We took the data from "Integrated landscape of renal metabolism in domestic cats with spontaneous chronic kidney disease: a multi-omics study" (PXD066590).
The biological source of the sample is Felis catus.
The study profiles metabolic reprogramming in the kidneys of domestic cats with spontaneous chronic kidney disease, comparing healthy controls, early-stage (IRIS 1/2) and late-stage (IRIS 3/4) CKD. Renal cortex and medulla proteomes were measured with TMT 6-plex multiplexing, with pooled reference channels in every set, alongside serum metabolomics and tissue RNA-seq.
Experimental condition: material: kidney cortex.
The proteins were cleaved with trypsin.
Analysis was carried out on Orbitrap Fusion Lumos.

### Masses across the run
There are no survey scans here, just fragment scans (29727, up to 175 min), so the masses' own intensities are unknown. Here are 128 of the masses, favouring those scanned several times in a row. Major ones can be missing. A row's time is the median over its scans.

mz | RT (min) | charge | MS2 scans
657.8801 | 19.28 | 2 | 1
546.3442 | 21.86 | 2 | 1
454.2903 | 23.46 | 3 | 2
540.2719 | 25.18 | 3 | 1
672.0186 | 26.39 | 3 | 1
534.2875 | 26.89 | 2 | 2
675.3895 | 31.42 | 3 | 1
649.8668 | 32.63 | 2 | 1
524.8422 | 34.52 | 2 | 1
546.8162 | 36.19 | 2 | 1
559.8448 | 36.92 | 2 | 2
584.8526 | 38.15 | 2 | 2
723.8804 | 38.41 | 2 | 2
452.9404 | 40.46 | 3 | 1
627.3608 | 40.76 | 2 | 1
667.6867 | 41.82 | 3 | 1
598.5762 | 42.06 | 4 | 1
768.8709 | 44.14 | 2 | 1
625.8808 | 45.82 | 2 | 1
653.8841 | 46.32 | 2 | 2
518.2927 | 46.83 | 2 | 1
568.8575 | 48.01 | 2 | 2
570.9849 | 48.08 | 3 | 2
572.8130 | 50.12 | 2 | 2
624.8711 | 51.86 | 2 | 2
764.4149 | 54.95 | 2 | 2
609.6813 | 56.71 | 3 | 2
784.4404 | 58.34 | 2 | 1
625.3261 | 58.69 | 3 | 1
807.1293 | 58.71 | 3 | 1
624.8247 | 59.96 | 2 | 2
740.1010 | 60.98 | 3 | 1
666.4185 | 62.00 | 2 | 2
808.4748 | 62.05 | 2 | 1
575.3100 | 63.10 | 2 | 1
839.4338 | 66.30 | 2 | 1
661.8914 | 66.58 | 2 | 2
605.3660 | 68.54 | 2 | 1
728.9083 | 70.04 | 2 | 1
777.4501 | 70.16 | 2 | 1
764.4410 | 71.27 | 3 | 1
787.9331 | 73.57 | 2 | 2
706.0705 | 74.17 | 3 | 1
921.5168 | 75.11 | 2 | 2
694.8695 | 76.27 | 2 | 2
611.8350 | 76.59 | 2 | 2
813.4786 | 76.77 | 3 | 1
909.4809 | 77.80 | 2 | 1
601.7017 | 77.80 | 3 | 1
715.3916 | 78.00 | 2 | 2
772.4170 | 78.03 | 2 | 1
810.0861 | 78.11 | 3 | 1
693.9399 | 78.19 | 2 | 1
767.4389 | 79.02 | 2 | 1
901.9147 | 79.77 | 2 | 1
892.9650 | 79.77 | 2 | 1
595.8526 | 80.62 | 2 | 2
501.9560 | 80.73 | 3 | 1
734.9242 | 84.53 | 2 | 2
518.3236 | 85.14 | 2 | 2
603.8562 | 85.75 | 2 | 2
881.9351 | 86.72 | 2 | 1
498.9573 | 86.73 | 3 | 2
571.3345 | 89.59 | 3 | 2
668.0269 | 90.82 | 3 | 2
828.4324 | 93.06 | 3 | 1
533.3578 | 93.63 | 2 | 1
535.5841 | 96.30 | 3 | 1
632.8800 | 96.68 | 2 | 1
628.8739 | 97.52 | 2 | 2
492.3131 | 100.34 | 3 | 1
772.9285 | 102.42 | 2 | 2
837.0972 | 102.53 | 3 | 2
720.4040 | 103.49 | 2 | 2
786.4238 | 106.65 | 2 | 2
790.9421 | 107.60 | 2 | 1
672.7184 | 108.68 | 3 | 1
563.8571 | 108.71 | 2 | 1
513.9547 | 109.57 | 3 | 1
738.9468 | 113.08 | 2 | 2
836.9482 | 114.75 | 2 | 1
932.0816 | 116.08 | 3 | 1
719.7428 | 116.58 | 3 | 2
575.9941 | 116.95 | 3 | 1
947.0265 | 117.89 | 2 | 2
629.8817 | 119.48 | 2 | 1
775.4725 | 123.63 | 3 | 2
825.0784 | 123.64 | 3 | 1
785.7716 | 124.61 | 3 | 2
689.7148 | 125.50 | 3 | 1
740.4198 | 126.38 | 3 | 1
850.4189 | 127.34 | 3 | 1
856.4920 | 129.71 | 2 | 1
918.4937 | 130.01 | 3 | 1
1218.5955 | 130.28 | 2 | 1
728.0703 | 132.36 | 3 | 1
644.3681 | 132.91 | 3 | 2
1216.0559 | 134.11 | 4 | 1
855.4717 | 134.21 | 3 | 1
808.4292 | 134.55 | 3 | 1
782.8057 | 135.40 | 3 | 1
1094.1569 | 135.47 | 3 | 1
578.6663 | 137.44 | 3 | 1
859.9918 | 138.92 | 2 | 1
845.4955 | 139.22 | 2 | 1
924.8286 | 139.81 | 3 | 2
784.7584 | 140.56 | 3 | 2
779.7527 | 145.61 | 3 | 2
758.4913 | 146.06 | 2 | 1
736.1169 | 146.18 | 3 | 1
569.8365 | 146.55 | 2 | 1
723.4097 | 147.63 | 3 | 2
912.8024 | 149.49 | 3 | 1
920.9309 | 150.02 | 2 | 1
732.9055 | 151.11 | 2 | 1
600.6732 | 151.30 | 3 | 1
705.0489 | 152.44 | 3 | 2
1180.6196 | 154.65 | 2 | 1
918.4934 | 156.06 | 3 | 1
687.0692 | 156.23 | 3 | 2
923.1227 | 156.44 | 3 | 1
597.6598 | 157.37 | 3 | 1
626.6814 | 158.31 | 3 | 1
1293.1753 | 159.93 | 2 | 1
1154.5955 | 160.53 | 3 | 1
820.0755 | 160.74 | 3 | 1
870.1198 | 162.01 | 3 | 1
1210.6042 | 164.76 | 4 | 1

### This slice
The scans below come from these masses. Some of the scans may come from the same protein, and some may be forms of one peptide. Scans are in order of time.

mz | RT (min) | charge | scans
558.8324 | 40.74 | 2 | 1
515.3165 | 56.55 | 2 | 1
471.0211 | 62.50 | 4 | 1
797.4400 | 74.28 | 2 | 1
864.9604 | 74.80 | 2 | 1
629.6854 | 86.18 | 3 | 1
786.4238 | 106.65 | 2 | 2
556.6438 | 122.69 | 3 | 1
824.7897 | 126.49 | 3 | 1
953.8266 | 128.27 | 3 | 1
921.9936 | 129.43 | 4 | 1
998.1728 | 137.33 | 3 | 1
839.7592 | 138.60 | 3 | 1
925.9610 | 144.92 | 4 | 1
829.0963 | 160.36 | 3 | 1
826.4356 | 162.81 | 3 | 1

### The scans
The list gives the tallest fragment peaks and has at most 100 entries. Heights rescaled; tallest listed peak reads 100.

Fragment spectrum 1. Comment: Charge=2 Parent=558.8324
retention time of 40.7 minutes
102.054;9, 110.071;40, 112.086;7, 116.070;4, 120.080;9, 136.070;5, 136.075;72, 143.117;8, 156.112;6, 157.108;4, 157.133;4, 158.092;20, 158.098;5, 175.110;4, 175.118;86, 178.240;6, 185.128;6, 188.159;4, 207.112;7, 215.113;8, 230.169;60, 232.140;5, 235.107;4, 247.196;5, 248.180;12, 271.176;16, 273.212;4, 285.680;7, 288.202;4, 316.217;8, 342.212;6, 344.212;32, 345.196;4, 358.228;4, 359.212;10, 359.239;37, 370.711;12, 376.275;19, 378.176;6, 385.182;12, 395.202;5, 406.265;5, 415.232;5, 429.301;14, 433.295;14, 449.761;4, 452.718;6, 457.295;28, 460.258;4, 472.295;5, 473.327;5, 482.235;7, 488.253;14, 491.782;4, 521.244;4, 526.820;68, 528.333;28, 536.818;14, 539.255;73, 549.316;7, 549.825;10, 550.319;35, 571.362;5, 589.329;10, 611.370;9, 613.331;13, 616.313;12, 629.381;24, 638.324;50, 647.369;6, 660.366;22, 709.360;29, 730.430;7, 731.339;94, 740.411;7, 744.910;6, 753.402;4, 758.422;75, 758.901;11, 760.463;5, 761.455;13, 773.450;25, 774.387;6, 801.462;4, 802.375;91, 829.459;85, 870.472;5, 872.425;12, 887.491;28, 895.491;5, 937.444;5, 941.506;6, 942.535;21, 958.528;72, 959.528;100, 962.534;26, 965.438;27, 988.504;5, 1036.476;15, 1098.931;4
Possible peptides:
  (+229.16)-NLATEALR, probability 0.99
Protein: Receptor expression-enhancing protein 6 (A0ABI8A508)
Identified fragments: 102.05: immonium E, 112.09: immonium R-NH3, 157.11: y1-H2O, 158.09: y1-NH3, 175.12: y1, 230.17: cleaved tag, 271.18: y2-NH3, 288.20: y2, 316.22: a1, 342.21: y3-NH3, 344.21: b1, 359.24: y3, 429.30: a2, 457.30: b2, 528.33: b3, 549.83: parent-H2O 2+, 550.32: parent-NH3 2+, 589.33: y5, 611.37: b4-H2O, 629.38: b4, 660.37: y6, 730.43: a5, 740.41: b5-H2O, 758.42: b5, 773.45: y7, 801.46: a6, 829.46: b6, 942.54: b7

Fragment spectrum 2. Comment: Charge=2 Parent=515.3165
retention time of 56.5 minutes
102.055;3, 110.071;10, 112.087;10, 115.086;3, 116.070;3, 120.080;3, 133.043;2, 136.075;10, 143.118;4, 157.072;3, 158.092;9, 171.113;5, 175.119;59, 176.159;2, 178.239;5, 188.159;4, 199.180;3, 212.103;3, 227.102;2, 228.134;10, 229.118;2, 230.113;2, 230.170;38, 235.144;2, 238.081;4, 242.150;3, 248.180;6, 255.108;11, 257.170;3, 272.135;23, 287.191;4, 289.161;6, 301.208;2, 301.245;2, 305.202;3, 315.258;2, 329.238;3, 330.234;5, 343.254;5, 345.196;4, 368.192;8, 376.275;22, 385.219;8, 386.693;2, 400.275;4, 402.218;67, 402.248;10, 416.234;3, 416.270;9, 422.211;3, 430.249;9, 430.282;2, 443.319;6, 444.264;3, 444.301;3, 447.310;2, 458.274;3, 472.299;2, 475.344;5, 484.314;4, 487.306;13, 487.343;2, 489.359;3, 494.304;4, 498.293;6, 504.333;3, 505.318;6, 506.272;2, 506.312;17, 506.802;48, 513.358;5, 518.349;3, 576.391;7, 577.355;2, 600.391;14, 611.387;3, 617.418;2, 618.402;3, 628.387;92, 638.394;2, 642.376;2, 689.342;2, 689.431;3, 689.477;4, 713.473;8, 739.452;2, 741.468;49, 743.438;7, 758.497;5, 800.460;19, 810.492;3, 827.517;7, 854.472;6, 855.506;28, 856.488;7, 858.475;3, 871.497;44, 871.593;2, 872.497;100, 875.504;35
Possible peptides:
  (+229.16)-GLLDLNR, probability 0.60
Protein: Transient receptor potential cation channel subfamily M member 5 (VARS2, A0ABI7W5K6), if the peptide is right
Identified fragments: 112.09: immonium R-NH3, 158.09: y1-NH3, 175.12: y1, 230.17: cleaved tag, 272.14: y2-NH3, 287.19: b1, 289.16: y2, 385.22: y3-NH3, 400.28: b2, 402.25: y3, 506.31: parent-H2O 2+, 506.80: parent-NH3 2+, 513.36: b3, 600.39: a4, 628.39: b4, 713.47: a5, 741.47: b5, 743.44: y6, 827.52: a6, 855.51: b6

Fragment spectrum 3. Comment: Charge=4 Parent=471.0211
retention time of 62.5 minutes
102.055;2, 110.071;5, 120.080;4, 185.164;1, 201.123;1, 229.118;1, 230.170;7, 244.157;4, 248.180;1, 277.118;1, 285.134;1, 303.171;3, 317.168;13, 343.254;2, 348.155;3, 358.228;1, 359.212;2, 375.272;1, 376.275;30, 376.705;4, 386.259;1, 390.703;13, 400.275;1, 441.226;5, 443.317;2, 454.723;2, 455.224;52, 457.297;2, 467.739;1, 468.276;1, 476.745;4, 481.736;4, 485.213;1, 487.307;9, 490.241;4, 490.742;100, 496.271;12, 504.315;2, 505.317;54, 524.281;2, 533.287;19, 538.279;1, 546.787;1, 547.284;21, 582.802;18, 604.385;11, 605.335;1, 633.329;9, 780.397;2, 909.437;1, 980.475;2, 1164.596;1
Possible peptides:
  (+229.16)-EHHFEAIALVEK(+229.16), probability 0.99
Protein: NADP-dependent oxidoreductase domain-containing protein (A0ABI7ZPU9)
Identified fragments: 102.06: immonium E, 110.07: immonium H, 120.08: immonium F, 201.12: int VE-CO, 229.12: int VE, 230.17: cleaved tag, 244.16: y2-H2O 2+, 277.12: int FE, 285.13: int HF, 317.17: b3 2+, 348.16: int FEA, 359.21: b1, 376.28: y1, 390.70: b4 2+, 455.22: b5 2+, 468.28: a2, 481.74: b6-H2O 2+, 485.21: int HFEA, 487.31: y2-H2O, 490.74: b6 2+, 496.27: b2, 505.32: y2, 538.28: b7-H2O 2+, 547.28: b7 2+, 582.80: b8 2+, 604.39: y3, 605.34: a3, 633.33: b3, 780.40: b4, 909.44: b5, 980.48: b6, 1164.60: b8

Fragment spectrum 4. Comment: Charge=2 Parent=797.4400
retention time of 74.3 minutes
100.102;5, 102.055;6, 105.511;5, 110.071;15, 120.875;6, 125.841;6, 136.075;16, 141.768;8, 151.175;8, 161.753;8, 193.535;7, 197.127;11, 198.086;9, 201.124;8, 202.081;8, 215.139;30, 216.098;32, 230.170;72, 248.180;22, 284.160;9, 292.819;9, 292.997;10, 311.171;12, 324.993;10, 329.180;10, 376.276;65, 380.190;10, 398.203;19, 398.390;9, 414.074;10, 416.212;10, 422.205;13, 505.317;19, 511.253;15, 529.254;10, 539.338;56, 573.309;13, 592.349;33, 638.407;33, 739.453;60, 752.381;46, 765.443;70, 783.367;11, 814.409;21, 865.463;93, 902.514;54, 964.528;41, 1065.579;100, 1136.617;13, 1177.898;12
Possible peptides:
  ITNSLTVLC(+57.02)SEK(+229.16), probability 0.99
Protein: Eukaryotic translation initiation factor 3 subunit J (EIF3J, A0ABI8A955)
Identified fragments: 102.06: immonium E, 197.13: b2-H2O, 198.09: int TN-H2O, 201.12: int SL, 202.08: int NS, 215.14: b2, 216.10: int TN, 230.17: cleaved tag, 311.17: b3-H2O, 329.18: b3, 376.28: y1, 398.20: b4-H2O, 416.21: b4, 505.32: y2, 592.35: y3, 752.38: y4, 865.46: y5, 964.53: y6, 1065.58: y7

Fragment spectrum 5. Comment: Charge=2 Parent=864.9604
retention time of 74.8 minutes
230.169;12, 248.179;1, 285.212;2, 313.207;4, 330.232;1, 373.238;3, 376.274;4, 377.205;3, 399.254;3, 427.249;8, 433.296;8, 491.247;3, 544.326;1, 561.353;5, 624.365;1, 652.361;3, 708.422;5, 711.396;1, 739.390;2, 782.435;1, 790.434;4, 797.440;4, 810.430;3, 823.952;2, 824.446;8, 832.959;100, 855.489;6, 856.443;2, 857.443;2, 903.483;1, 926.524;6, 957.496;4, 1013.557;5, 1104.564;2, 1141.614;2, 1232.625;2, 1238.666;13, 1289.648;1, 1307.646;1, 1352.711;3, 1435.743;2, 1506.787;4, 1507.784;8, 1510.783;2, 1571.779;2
Possible peptides:
  (+229.16)-M(+15.99)NPQSAFFQGK(+229.16), probability 0.99
Protein: Sterol carrier protein 2 (SCP2, A0ABI7ZBT2)
Identified fragments: 230.17: cleaved tag, 376.27: y1, 377.21: b1, 427.25: b2-CH4SO, 433.30: y2, 491.25: b2, 544.33: y3-NH3, 561.35: y3, 652.36: b4-CH4SO, 708.42: y4, 739.39: b5-CH4SO, 810.43: b6-CH4SO, 832.96: parent-CH4SO 2+, 855.49: y5, 856.44: parent-NH3 2+, 926.52: y6, 957.50: b7-CH4SO, 1013.56: y7, 1104.56: b8-CH4SO, 1141.61: y8, 1232.63: b9-CH4SO, 1238.67: y9, 1289.65: b10-CH4SO, 1352.71: y10

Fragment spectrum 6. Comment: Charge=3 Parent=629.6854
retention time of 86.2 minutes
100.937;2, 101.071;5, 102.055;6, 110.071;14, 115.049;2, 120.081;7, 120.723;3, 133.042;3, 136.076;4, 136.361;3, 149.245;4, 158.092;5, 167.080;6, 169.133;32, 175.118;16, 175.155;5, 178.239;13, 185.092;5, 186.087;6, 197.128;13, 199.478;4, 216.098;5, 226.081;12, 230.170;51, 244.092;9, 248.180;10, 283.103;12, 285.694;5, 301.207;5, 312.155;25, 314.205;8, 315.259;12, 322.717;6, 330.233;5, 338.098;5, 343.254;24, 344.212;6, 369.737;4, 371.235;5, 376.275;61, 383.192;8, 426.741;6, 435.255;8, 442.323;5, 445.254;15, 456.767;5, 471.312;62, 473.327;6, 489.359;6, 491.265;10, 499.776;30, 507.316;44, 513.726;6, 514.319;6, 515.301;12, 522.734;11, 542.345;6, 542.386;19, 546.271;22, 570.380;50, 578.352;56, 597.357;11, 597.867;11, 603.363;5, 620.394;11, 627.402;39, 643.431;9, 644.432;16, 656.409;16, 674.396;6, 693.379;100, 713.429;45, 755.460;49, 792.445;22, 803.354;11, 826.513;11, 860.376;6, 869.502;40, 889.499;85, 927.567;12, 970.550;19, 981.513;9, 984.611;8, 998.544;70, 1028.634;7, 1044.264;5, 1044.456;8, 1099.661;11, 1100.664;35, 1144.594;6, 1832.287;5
Possible peptides:
  (+229.16)-IQVGQNEPVDAMK(+229.16), probability 0.99
Protein: Fatty acid hydroxylase domain-containing protein (FAXDC2, A0ABI7X008)
Identified fragments: 101.07: immonium Q, 102.06: immonium E, 158.09: int GQ-CO, 169.13: int PV-CO, 186.09: int GQ, 197.13: int PV, 216.10: int NE-CO, 226.08: int NE-H2O, 230.17: cleaved tag, 244.09: int NE, 312.16: int PVD, 315.26: a1, 343.25: b1, 376.28: y1, 383.19: int PVDA, 445.25: y6 2+, 471.31: b2, 507.32: y2, 542.39: a3, 570.38: b3, 578.35: y3, 627.40: b4, 693.38: y4, 755.46: b5, 792.45: y5, 869.50: b6, 889.50: y6, 970.55: a7, 981.51: b7-NH3, 998.54: b7

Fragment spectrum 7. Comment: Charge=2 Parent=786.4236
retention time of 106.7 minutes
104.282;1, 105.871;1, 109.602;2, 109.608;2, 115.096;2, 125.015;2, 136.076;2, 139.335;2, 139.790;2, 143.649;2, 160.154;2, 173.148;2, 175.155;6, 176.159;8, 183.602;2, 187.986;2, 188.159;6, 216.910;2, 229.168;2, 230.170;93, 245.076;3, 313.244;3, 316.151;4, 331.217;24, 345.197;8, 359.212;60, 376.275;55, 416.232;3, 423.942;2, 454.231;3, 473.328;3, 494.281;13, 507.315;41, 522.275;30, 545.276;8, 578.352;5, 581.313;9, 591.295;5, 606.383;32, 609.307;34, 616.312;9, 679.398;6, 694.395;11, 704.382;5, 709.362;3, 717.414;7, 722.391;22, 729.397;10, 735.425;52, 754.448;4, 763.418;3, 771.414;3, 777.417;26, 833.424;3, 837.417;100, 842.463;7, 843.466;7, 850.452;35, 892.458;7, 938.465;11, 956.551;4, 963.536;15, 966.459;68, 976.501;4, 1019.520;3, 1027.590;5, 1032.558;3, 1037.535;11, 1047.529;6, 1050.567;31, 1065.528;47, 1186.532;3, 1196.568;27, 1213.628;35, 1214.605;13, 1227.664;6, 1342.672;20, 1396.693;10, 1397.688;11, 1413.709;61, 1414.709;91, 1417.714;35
Possible peptides:
  (+229.16)-EYSLDEVMK(+229.16), probability 0.99
Protein: Sterol carrier protein 2 (SCP2, A0ABI7ZBT2)
Identified fragments: 136.08: immonium Y, 230.17: cleaved tag, 245.08: int DE, 316.15: int SLD, 331.22: a1, 359.21: b1, 376.28: y1, 494.28: a2, 507.32: y2, 522.28: b2, 581.31: a3, 591.30: b3-H2O, 606.38: y3, 609.31: b3, 694.40: a4, 704.38: b4-H2O, 717.41: y4-H2O, 722.39: b4, 735.43: y4, 777.42: parent-H2O 2+, 833.42: y5-NH3, 837.42: b5, 850.45: y5, 938.47: a6, 963.54: y6, 966.46: b6, 1032.56: y7-H2O, 1037.54: a7, 1050.57: y7, 1065.53: b7, 1196.57: b8, 1213.63: y8
Probable second peptide in the scan: (+229.16)-DAEALYTAMK(+229.16) [z=2] - 416.23: b2, 545.28: b3, 578.35: y3, 616.31: b4, 679.40: y4, 729.40: b5, 842.46: y5, 892.46: b6

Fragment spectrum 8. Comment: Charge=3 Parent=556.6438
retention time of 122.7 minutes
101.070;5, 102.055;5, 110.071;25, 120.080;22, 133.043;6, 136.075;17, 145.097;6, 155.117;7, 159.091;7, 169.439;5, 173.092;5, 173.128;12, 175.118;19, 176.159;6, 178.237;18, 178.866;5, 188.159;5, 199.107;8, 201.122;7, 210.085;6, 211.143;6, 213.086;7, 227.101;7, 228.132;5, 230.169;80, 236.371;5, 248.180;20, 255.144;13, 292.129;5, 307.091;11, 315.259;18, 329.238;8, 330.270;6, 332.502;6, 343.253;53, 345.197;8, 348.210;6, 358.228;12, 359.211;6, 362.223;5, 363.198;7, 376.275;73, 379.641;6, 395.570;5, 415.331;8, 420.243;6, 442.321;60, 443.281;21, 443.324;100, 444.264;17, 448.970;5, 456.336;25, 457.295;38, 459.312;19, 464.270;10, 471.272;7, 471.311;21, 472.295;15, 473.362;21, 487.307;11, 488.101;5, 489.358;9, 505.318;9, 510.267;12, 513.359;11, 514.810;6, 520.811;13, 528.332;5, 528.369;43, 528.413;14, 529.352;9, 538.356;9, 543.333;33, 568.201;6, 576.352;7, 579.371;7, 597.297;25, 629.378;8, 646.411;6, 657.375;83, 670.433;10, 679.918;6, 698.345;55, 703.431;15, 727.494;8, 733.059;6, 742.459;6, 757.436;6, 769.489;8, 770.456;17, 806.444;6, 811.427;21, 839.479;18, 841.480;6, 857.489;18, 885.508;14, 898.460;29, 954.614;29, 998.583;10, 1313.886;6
Possible peptides:
  (+229.16)-EIANISITSFSTR, probability 0.99
Protein: NIF3-like protein 1 (NIF3L1, A0ABI7ZZB8)
Identified fragments: 102.06: immonium E, 120.08: immonium F, 175.12: y1, 230.17: cleaved tag, 359.21: b1, 363.20: y3, 472.30: b2, 510.27: y4, 543.33: b3, 597.30: y5, 629.38: a4, 657.38: b4, 698.35: y6, 742.46: a5, 770.46: b5, 811.43: y7, 839.48: b6-H2O, 857.49: b6, 898.46: y8

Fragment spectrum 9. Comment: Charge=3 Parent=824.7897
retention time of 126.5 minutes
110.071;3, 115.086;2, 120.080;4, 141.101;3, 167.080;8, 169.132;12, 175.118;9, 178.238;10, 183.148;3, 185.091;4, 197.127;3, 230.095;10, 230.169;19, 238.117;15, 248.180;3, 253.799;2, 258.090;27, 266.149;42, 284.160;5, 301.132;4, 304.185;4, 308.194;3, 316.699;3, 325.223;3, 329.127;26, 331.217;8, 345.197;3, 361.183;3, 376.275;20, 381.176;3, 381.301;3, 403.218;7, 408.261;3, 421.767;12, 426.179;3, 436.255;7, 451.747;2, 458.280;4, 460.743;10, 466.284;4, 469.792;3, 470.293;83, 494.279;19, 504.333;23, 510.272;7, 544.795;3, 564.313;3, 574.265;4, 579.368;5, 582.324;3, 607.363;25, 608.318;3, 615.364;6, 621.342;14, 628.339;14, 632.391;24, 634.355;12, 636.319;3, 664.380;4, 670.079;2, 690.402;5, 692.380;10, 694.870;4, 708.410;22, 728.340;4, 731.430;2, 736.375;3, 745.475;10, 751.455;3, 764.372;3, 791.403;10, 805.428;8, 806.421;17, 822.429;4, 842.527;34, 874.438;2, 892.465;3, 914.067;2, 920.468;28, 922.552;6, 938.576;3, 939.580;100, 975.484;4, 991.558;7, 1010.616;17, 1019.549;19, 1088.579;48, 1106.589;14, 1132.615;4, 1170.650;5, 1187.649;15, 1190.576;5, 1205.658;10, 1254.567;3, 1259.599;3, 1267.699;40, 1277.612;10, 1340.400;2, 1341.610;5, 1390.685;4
Possible peptides:
  (+229.16)-TYITDPVSVPC(+57.02)APPLQQK(+229.16), probability 0.99
Protein: LIM zinc-binding domain-containing protein (LPP, A0ABI8AAJ6)
Identified fragments: 169.13: int PV-CO, 197.13: int PV, 230.10: int PC(+57.02)-CO, 230.17: cleaved tag, 258.09: int PC(+57.02), 266.15: int APP, 284.16: int PVS, 308.19: int PPL, 316.70: y3 2+, 329.13: int PC(+57.02)A, 331.22: b1, 376.28: y1, 421.77: y5 2+, 426.18: int PC(+57.02)AP, 436.26: int PPLQ, 466.28: a2, 470.29: y6 2+, 494.28: b2, 504.33: y2, 564.31: int PPLQQ, 579.37: a3, 607.36: b3, 615.36: y3-NH3, 632.39: y3, 634.36: y9 2+, 636.32: int PC(+57.02)APPL, 690.40: b4-H2O, 708.41: b4, 745.48: y4, 805.43: b5-H2O, 842.53: y5, 922.55: y6-NH3, 939.58: y6, 991.56: a7, 1010.62: y7, 1019.55: b7, 1088.58: b8-H2O, 1106.59: b8, 1170.65: y8, 1187.65: b9-H2O, 1205.66: b9, 1267.70: y9

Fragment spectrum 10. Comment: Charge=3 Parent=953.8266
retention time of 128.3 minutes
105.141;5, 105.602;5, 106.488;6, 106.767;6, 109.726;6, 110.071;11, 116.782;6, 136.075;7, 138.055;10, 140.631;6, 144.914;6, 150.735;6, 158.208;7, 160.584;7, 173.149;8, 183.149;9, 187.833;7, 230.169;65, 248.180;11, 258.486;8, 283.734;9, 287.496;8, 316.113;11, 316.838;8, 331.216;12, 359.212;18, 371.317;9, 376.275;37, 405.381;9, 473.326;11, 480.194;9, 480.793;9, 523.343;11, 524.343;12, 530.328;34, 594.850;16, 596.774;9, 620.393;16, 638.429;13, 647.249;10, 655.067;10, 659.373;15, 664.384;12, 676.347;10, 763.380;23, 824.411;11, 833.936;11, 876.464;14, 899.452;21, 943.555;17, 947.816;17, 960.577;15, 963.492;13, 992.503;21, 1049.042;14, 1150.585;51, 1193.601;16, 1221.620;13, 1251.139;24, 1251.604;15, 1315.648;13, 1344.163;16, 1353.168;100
Possible peptides:
  (+229.16)-EGPYSISVMYGEEEVPRSPFK(+229.16), probability 0.99
Protein: Calponin-homology (CH) domain-containing protein (FLNA, A0ABI7VSR4)
Identified fragments: 136.08: immonium Y, 230.17: cleaved tag, 316.11: int GEE, 331.22: a1, 359.21: b1, 376.28: y1, 480.79: y6 2+, 523.34: y2, 530.33: y7 2+, 594.85: y8 2+, 620.39: y3, 659.37: y9 2+, 676.35: b4, 763.38: b5, 833.94: y12 2+, 876.46: b6, 899.45: y13 2+, 943.56: y6-NH3, 947.82: parent-H2O 3+, 960.58: y6, 963.49: b7, 992.50: y15 2+, 1049.04: y16 2+, 1193.60: b9, 1251.14: y20 2+

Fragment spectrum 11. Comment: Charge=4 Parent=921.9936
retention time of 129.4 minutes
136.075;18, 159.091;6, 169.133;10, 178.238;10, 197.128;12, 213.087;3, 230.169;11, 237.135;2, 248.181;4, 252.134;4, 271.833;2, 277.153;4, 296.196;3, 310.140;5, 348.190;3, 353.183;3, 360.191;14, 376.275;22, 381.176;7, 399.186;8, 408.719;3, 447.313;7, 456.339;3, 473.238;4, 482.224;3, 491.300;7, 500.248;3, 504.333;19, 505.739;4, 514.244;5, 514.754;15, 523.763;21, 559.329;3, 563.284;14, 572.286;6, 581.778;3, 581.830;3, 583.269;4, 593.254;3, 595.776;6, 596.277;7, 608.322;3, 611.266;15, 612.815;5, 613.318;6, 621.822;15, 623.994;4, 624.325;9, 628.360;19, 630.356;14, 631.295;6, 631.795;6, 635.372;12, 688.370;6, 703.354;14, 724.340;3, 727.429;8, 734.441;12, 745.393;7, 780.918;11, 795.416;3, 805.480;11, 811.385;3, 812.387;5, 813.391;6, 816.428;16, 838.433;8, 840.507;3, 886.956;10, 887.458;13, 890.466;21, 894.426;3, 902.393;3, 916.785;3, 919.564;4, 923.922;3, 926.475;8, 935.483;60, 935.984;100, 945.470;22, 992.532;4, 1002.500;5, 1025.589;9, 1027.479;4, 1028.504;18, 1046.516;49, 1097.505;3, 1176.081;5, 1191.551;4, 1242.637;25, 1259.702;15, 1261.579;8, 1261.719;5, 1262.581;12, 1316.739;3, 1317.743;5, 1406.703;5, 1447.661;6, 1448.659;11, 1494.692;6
Possible peptides:
  (+229.16)-TVEEGAETPVYLALLPPDATEPHGQLVHDK(+229.16), probability 0.99
Protein: Carbonyl reductase (NADPH) (CBR3, A0ABI8AHP1)
Identified fragments: 136.08: immonium Y, 230.17: cleaved tag, 310.14: int PPD, 348.19: int YLA, 360.19: int PVY, 376.28: y1, 381.18: int PPDA, 399.19: int AETP, 482.22: int PPDAT, 491.30: y2, 559.33: b3, 581.83: y8 2+, 611.27: int PPDATE, 623.99: y15 3+, 628.36: y3, 630.36: y9 2+, 688.37: b4, 727.43: y4, 745.39: b5, 780.92: y12 2+, 816.43: b6, 838.43: y13 2+, 840.51: y5, 886.96: y14 2+, 887.46: y14 2+ isotope, 926.48: y15-H2O 2+, 935.48: y15 2+, 935.98: y15 2+ isotope, 945.47: b7, 1025.59: y7, 1028.50: b8-H2O, 1046.52: b8, 1242.64: b10, 1259.70: y9
Probable second peptide in the scan: (+229.16)-HLC(+57.02)GDTNYAWPTAEIAVMGAK(+229.16) [z=3] - 447.31: y2, 504.33: y3, 635.37: y4, 734.44: y5, 805.48: y6, 812.39: b5, 1027.48: b7, 1261.58: b9, 1316.74: y11, 1447.66: b10

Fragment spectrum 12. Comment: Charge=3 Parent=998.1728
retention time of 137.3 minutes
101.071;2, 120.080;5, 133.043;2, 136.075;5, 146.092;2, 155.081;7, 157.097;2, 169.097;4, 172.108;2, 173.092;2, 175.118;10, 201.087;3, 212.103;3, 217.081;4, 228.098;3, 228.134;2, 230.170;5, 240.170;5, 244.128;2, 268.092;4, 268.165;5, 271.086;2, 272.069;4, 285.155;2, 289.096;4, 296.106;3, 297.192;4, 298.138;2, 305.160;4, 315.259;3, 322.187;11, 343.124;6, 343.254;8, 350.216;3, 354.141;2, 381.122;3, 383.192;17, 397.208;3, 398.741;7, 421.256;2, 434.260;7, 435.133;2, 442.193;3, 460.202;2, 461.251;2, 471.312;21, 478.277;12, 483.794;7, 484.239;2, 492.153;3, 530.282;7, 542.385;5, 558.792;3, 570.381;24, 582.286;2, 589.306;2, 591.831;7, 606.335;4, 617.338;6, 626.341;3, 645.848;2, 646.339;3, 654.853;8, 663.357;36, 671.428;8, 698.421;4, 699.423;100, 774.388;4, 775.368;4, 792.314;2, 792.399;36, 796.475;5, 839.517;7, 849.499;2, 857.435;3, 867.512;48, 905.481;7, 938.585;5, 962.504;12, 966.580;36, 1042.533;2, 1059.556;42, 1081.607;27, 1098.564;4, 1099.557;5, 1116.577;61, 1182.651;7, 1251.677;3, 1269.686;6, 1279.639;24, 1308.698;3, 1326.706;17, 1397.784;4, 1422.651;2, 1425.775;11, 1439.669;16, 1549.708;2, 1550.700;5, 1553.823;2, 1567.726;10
Possible peptides:
  (+229.16)-LQVEPAVDTSGVQC(+57.02)YGPGIEGQGVFR, probability 0.99
Protein: Calponin-homology (CH) domain-containing protein (FLNA, A0ABI7VSR4)
Identified fragments: 101.07: immonium Q, 120.08: immonium F, 133.04: immonium C(cam), 136.08: immonium Y, 155.08: int GP, 157.10: int GV, 169.10: int PA, 175.12: y1, 212.10: int GPG, 217.08: int DT, 228.13: int QV, 230.17: cleaved tag, 244.13: int SGV, 268.17: int PAV, 285.16: int GVQ, 289.10: int QC(+57.02), 298.14: int EPA, 305.16: y2-NH3, 315.26: a1, 322.19: y2, 343.25: b1, 381.12: int C(+57.02)YG, 383.19: int PAVD, 397.21: int VEPA, 421.26: y3, 461.25: y4-NH3, 471.31: b2, 478.28: y4, 484.24: int PAVDT, 530.28: y10 2+, 542.39: a3, 558.79: y11 2+, 570.38: b3, 582.29: int PGIEGQ, 589.31: y5-NH3, 606.34: y5, 663.36: y6, 671.43: a4, 699.42: b4, 774.39: y7-H2O, 775.37: y7-NH3, 792.40: y7, 796.48: b5, 839.52: a6, 849.50: b6-H2O, 867.51: b6, 905.48: y8, 938.59: a7, 962.50: y9, 966.58: b7, 1042.53: y10-NH3, 1059.56: y10, 1081.61: b8, 1098.56: y11-H2O, 1099.56: y11-NH3, 1116.58: y11, 1182.65: b9, 1251.68: b10-H2O, 1269.69: b10, 1279.64: y12, 1308.70: b11-H2O, 1326.71: b11, 1397.78: a12, 1422.65: y13-NH3, 1425.78: b12, 1439.67: y13, 1549.71: y14-H2O, 1550.70: y14-NH3, 1553.82: b13, 1567.73: y14

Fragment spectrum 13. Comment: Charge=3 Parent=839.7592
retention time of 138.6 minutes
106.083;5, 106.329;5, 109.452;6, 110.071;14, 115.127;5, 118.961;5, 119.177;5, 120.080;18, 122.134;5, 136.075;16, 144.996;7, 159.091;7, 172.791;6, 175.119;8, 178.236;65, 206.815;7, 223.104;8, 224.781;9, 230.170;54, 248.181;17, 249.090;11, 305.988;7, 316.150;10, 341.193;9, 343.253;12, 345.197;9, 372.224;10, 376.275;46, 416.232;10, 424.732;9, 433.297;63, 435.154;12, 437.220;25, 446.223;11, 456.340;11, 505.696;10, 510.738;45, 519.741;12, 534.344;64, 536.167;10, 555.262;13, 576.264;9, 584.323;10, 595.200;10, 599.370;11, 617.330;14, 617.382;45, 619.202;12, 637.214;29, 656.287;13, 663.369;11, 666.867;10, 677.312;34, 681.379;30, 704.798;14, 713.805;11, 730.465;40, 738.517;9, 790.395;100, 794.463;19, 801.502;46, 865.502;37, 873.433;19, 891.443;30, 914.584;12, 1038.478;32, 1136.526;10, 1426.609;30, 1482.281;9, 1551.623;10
Possible peptides:
  (+229.16)-ADC(+57.02)TITM(+15.99)ADSDLLALM(+15.99)TGK(+229.16), probability 0.99
Protein: Sterol carrier protein 2 (SCP2, A0ABI7ZBT2)
Identified fragments: 230.17: cleaved tag, 249.09: int TM(+15.99), 316.15: int SDL, 341.19: y4 2+, 376.28: y1, 416.23: b2, 433.30: y2, 435.15: int TM(+15.99)AD, 534.34: y3, 576.26: b3, 617.38: y4-CH4SO, 663.37: y4-H2O, 677.31: b4, 681.38: y4, 730.47: y5-CH4SO, 790.40: b5, 794.46: y5, 801.50: y6-CH4SO, 865.50: y6, 873.43: b6-H2O, 891.44: b6, 914.58: y7-CH4SO, 1038.48: b7, 1426.61: b11

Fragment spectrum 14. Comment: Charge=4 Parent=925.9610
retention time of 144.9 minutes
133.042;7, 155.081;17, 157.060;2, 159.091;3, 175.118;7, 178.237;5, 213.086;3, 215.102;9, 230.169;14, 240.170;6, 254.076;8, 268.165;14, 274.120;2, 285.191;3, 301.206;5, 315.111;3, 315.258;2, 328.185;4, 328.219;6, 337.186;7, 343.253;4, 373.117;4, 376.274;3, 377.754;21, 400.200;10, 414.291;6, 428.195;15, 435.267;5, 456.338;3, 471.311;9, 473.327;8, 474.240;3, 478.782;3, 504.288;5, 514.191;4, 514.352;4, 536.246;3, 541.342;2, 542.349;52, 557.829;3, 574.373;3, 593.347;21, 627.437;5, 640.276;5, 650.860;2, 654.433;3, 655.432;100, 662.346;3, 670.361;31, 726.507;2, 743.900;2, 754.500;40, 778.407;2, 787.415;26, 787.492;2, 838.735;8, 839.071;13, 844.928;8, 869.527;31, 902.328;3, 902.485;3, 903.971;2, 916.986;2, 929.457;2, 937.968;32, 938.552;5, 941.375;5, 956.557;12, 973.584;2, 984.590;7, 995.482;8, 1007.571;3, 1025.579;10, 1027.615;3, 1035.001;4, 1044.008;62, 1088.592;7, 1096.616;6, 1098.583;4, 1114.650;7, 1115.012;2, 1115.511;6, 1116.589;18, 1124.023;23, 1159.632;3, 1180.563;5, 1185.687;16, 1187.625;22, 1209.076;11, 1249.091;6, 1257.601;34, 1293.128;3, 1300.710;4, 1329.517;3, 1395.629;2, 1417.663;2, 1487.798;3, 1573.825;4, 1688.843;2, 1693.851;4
Possible peptides:
  (+229.16)-ALGALVDSC(+57.02)APGLC(+57.02)PDWDSWDASK(+229.16)PVNNAR, probability 0.99
Protein: Calponin-homology (CH) domain-containing protein (FLNA, A0ABI7VSR4)
Identified fragments: 133.04: immonium C(cam), 155.08: int PG, 159.09: immonium W, 175.12: y1, 213.09: int PD, 215.10: int VD, 230.17: cleaved tag, 268.17: int PGL, 274.12: int LC(+57.02), 301.21: b1, 328.19: int LVD, 373.12: int C(+57.02)PD, 414.29: b2, 428.20: int PGLC(+57.02), 471.31: b3, 474.24: y4, 514.19: int PDWD, 514.35: a4, 542.35: b4, 557.83: y8 2+, 593.35: y9 2+, 627.44: a5, 640.28: int PGLC(+57.02)PD, 650.86: y10 2+, 655.43: b5, 670.36: y6, 726.51: a6, 743.90: y11 2+, 754.50: b6, 778.41: y12-H2O 2+, 787.42: y12 2+, 838.74: y20 3+, 839.07: y20 3+ isotope, 844.93: y13 2+, 869.53: b7, 929.46: y14-NH3 2+, 937.97: y14 2+, 938.55: b8-H2O, 956.56: b8, 995.48: y15 2+, 1027.62: y7, 1035.00: y16-H2O 2+, 1044.01: y16 2+, 1088.59: a9, 1098.58: b9-H2O, 1114.65: y8, 1115.01: y17-H2O 2+, 1115.51: y17-NH3 2+, 1116.59: b9, 1124.02: y17 2+, 1159.63: a10, 1180.56: y18 2+, 1185.69: y9, 1187.63: b10, 1209.08: y19 2+, 1249.09: y20-NH3 2+, 1257.60: y20 2+, 1293.13: y21 2+, 1300.71: y10, 1573.83: y12, 1688.84: y13, 1693.85: b15-H2O

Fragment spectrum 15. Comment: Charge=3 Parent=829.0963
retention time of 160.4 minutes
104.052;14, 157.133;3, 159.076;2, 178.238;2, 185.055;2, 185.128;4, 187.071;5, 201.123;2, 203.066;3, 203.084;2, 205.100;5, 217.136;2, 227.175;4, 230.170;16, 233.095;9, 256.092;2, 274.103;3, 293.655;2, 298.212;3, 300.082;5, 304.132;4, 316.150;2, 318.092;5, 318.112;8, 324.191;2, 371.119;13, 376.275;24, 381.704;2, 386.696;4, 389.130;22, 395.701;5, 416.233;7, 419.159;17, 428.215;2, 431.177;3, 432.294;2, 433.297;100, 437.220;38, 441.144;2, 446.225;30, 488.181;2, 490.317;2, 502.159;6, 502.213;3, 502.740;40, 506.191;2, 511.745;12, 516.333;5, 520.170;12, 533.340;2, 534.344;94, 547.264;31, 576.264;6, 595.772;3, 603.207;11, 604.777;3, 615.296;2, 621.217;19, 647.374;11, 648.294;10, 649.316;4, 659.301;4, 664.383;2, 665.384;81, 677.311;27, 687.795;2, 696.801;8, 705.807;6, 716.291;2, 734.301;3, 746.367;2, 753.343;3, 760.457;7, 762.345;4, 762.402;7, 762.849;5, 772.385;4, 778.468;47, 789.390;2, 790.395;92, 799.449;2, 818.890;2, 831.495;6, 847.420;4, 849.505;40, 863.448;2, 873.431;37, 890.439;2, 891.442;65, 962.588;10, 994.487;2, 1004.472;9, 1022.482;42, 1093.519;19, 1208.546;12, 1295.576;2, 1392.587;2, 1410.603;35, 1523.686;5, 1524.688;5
Compared with scan 13, this peptide measures about 31.99 Da lighter. Recurring here: that scan's b2, b3, b4, b5, b6, y1, y2 and y3.
Possible peptides:
  (+229.16)-ADC(+57.02)TITMADSDLLALMTGK(+229.16), probability 0.99
Protein: Sterol carrier protein 2 (SCP2, A0ABI7ZBT2)
Identified fragments: 104.05: immonium M, 157.13: int LA-CO, 159.08: int TG, 185.06: int DS-H2O, 185.13: int LA, 187.07: int AD, 203.07: int DS, 203.08: int MA, 205.10: int TM-CO, 227.18: int LL, 230.17: cleaved tag, 233.10: int TM, 256.09: int ADS-H2O, 274.10: int ADS, 298.21: int LLA, 300.08: int DSD-H2O, 304.13: int TMA, 316.15: int SDL, 318.09: int DSD, 318.11: int MAD, 324.19: y4-H2O 2+, 376.28: y1, 389.13: int ADSD, 416.23: b2, 419.16: int TMAD, 431.18: int DSDL, 433.30: y2, 516.33: y3-H2O, 534.34: y3, 576.26: b3, 647.37: y4-H2O, 649.32: a4, 659.30: b4-H2O, 665.38: y4, 677.31: b4, 760.46: y5-H2O, 762.40: a5, 772.39: b5-H2O, 778.47: y5, 790.40: b5, 831.50: y6-H2O, 849.51: y6, 863.45: a6, 873.43: b6-H2O, 891.44: b6, 962.59: y7, 994.49: a7, 1004.47: b7-H2O, 1022.48: b7, 1093.52: b8, 1208.55: b9, 1295.58: b10, 1392.59: b11-H2O, 1410.60: b11, 1523.69: b12, 1524.69: b12 isotope

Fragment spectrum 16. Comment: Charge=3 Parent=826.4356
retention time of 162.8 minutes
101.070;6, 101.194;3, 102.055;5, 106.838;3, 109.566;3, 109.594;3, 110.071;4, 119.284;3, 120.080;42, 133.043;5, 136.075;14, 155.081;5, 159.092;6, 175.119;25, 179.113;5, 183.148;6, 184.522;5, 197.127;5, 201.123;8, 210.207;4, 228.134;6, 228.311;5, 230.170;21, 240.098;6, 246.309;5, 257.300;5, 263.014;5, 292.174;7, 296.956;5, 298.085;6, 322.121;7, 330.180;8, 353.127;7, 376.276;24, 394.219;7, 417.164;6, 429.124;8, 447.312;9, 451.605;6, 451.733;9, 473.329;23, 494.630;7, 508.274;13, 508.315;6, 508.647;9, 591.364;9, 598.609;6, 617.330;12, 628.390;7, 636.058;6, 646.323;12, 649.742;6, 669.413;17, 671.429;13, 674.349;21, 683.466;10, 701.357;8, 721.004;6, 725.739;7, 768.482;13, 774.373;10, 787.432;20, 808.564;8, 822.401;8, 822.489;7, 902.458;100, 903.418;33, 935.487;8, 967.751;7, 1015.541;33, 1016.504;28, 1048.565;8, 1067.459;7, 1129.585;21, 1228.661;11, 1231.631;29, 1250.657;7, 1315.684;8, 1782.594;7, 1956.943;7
Possible peptides:
  (+229.16)-VQC(+57.02)GLDLFSVLLEQNELDR, probability 0.99
Protein: FAS-associated death domain protein (FADD, A0ABI8AEH9)
Identified fragments: 101.07: immonium Q, 102.06: immonium E, 120.08: immonium F, 133.04: immonium C(cam), 175.12: y1, 230.17: cleaved tag, 617.33: b3, 674.35: b4, 774.37: y6, 787.43: b5, 902.46: b6, 903.42: y7, 1015.54: b7, 1016.50: y8, 1129.59: y9, 1228.66: y10, 1231.63: b9-H2O, 1315.68: y11

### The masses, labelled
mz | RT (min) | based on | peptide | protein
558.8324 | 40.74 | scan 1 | (+229.16)-NLATEALR | Receptor expression-enhancing protein 6 (A0ABI8A508)
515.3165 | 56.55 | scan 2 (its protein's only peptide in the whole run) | (+229.16)-GLLDLNR (uncertain) | VARS2, if the peptide is right (rests on one peptide)
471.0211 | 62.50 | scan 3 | (+229.16)-EHHFEAIALVEK(+229.16) | NADP-dependent oxidoreductase domain-containing protein (A0ABI7ZPU9)
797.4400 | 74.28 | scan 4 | ITNSLTVLC(+57.02)SEK(+229.16) | EIF3J
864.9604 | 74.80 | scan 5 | (+229.16)-M(+15.99)NPQSAFFQGK(+229.16) | SCP2
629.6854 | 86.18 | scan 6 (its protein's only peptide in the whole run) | (+229.16)-IQVGQNEPVDAMK(+229.16) | FAXDC2 (rests on one peptide)
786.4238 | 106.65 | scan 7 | (+229.16)-EYSLDEVMK(+229.16) | SCP2
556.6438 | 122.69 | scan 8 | (+229.16)-EIANISITSFSTR | NIF3L1
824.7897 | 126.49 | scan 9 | (+229.16)-TYITDPVSVPC(+57.02)APPLQQK(+229.16) | LPP
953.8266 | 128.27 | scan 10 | (+229.16)-EGPYSISVMYGEEEVPRSPFK(+229.16) | FLNA
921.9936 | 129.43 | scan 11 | (+229.16)-TVEEGAETPVYLALLPPDATEPHGQLVHDK(+229.16) | CBR3
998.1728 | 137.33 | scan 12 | (+229.16)-LQVEPAVDTSGVQC(+57.02)YGPGIEGQGVFR | FLNA
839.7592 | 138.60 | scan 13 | (+229.16)-ADC(+57.02)TITM(+15.99)ADSDLLALM(+15.99)TGK(+229.16) | SCP2
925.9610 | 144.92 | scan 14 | (+229.16)-ALGALVDSC(+57.02)APGLC(+57.02)PDWDSWDASK(+229.16)PVNNAR | FLNA
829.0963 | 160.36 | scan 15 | (+229.16)-ADC(+57.02)TITMADSDLLALMTGK(+229.16) | SCP2
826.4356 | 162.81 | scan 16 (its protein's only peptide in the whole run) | (+229.16)-VQC(+57.02)GLDLFSVLLEQNELDR | FADD (rests on one peptide)

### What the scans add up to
- Scans 5, 7, 13 and 15: 3 peptides of Sterol carrier protein 2 (SCP2, A0ABI7ZBT2). These scans cover residues 221-229 and 508-537 of its 562 residues.
- Scans 10, 12 and 14: 3 peptides of Calponin-homology (CH) domain-containing protein (FLNA, A0ABI7VSR4). These scans cover residues 197-226, 1247-1272 and 1516-1536 of its 2647 residues.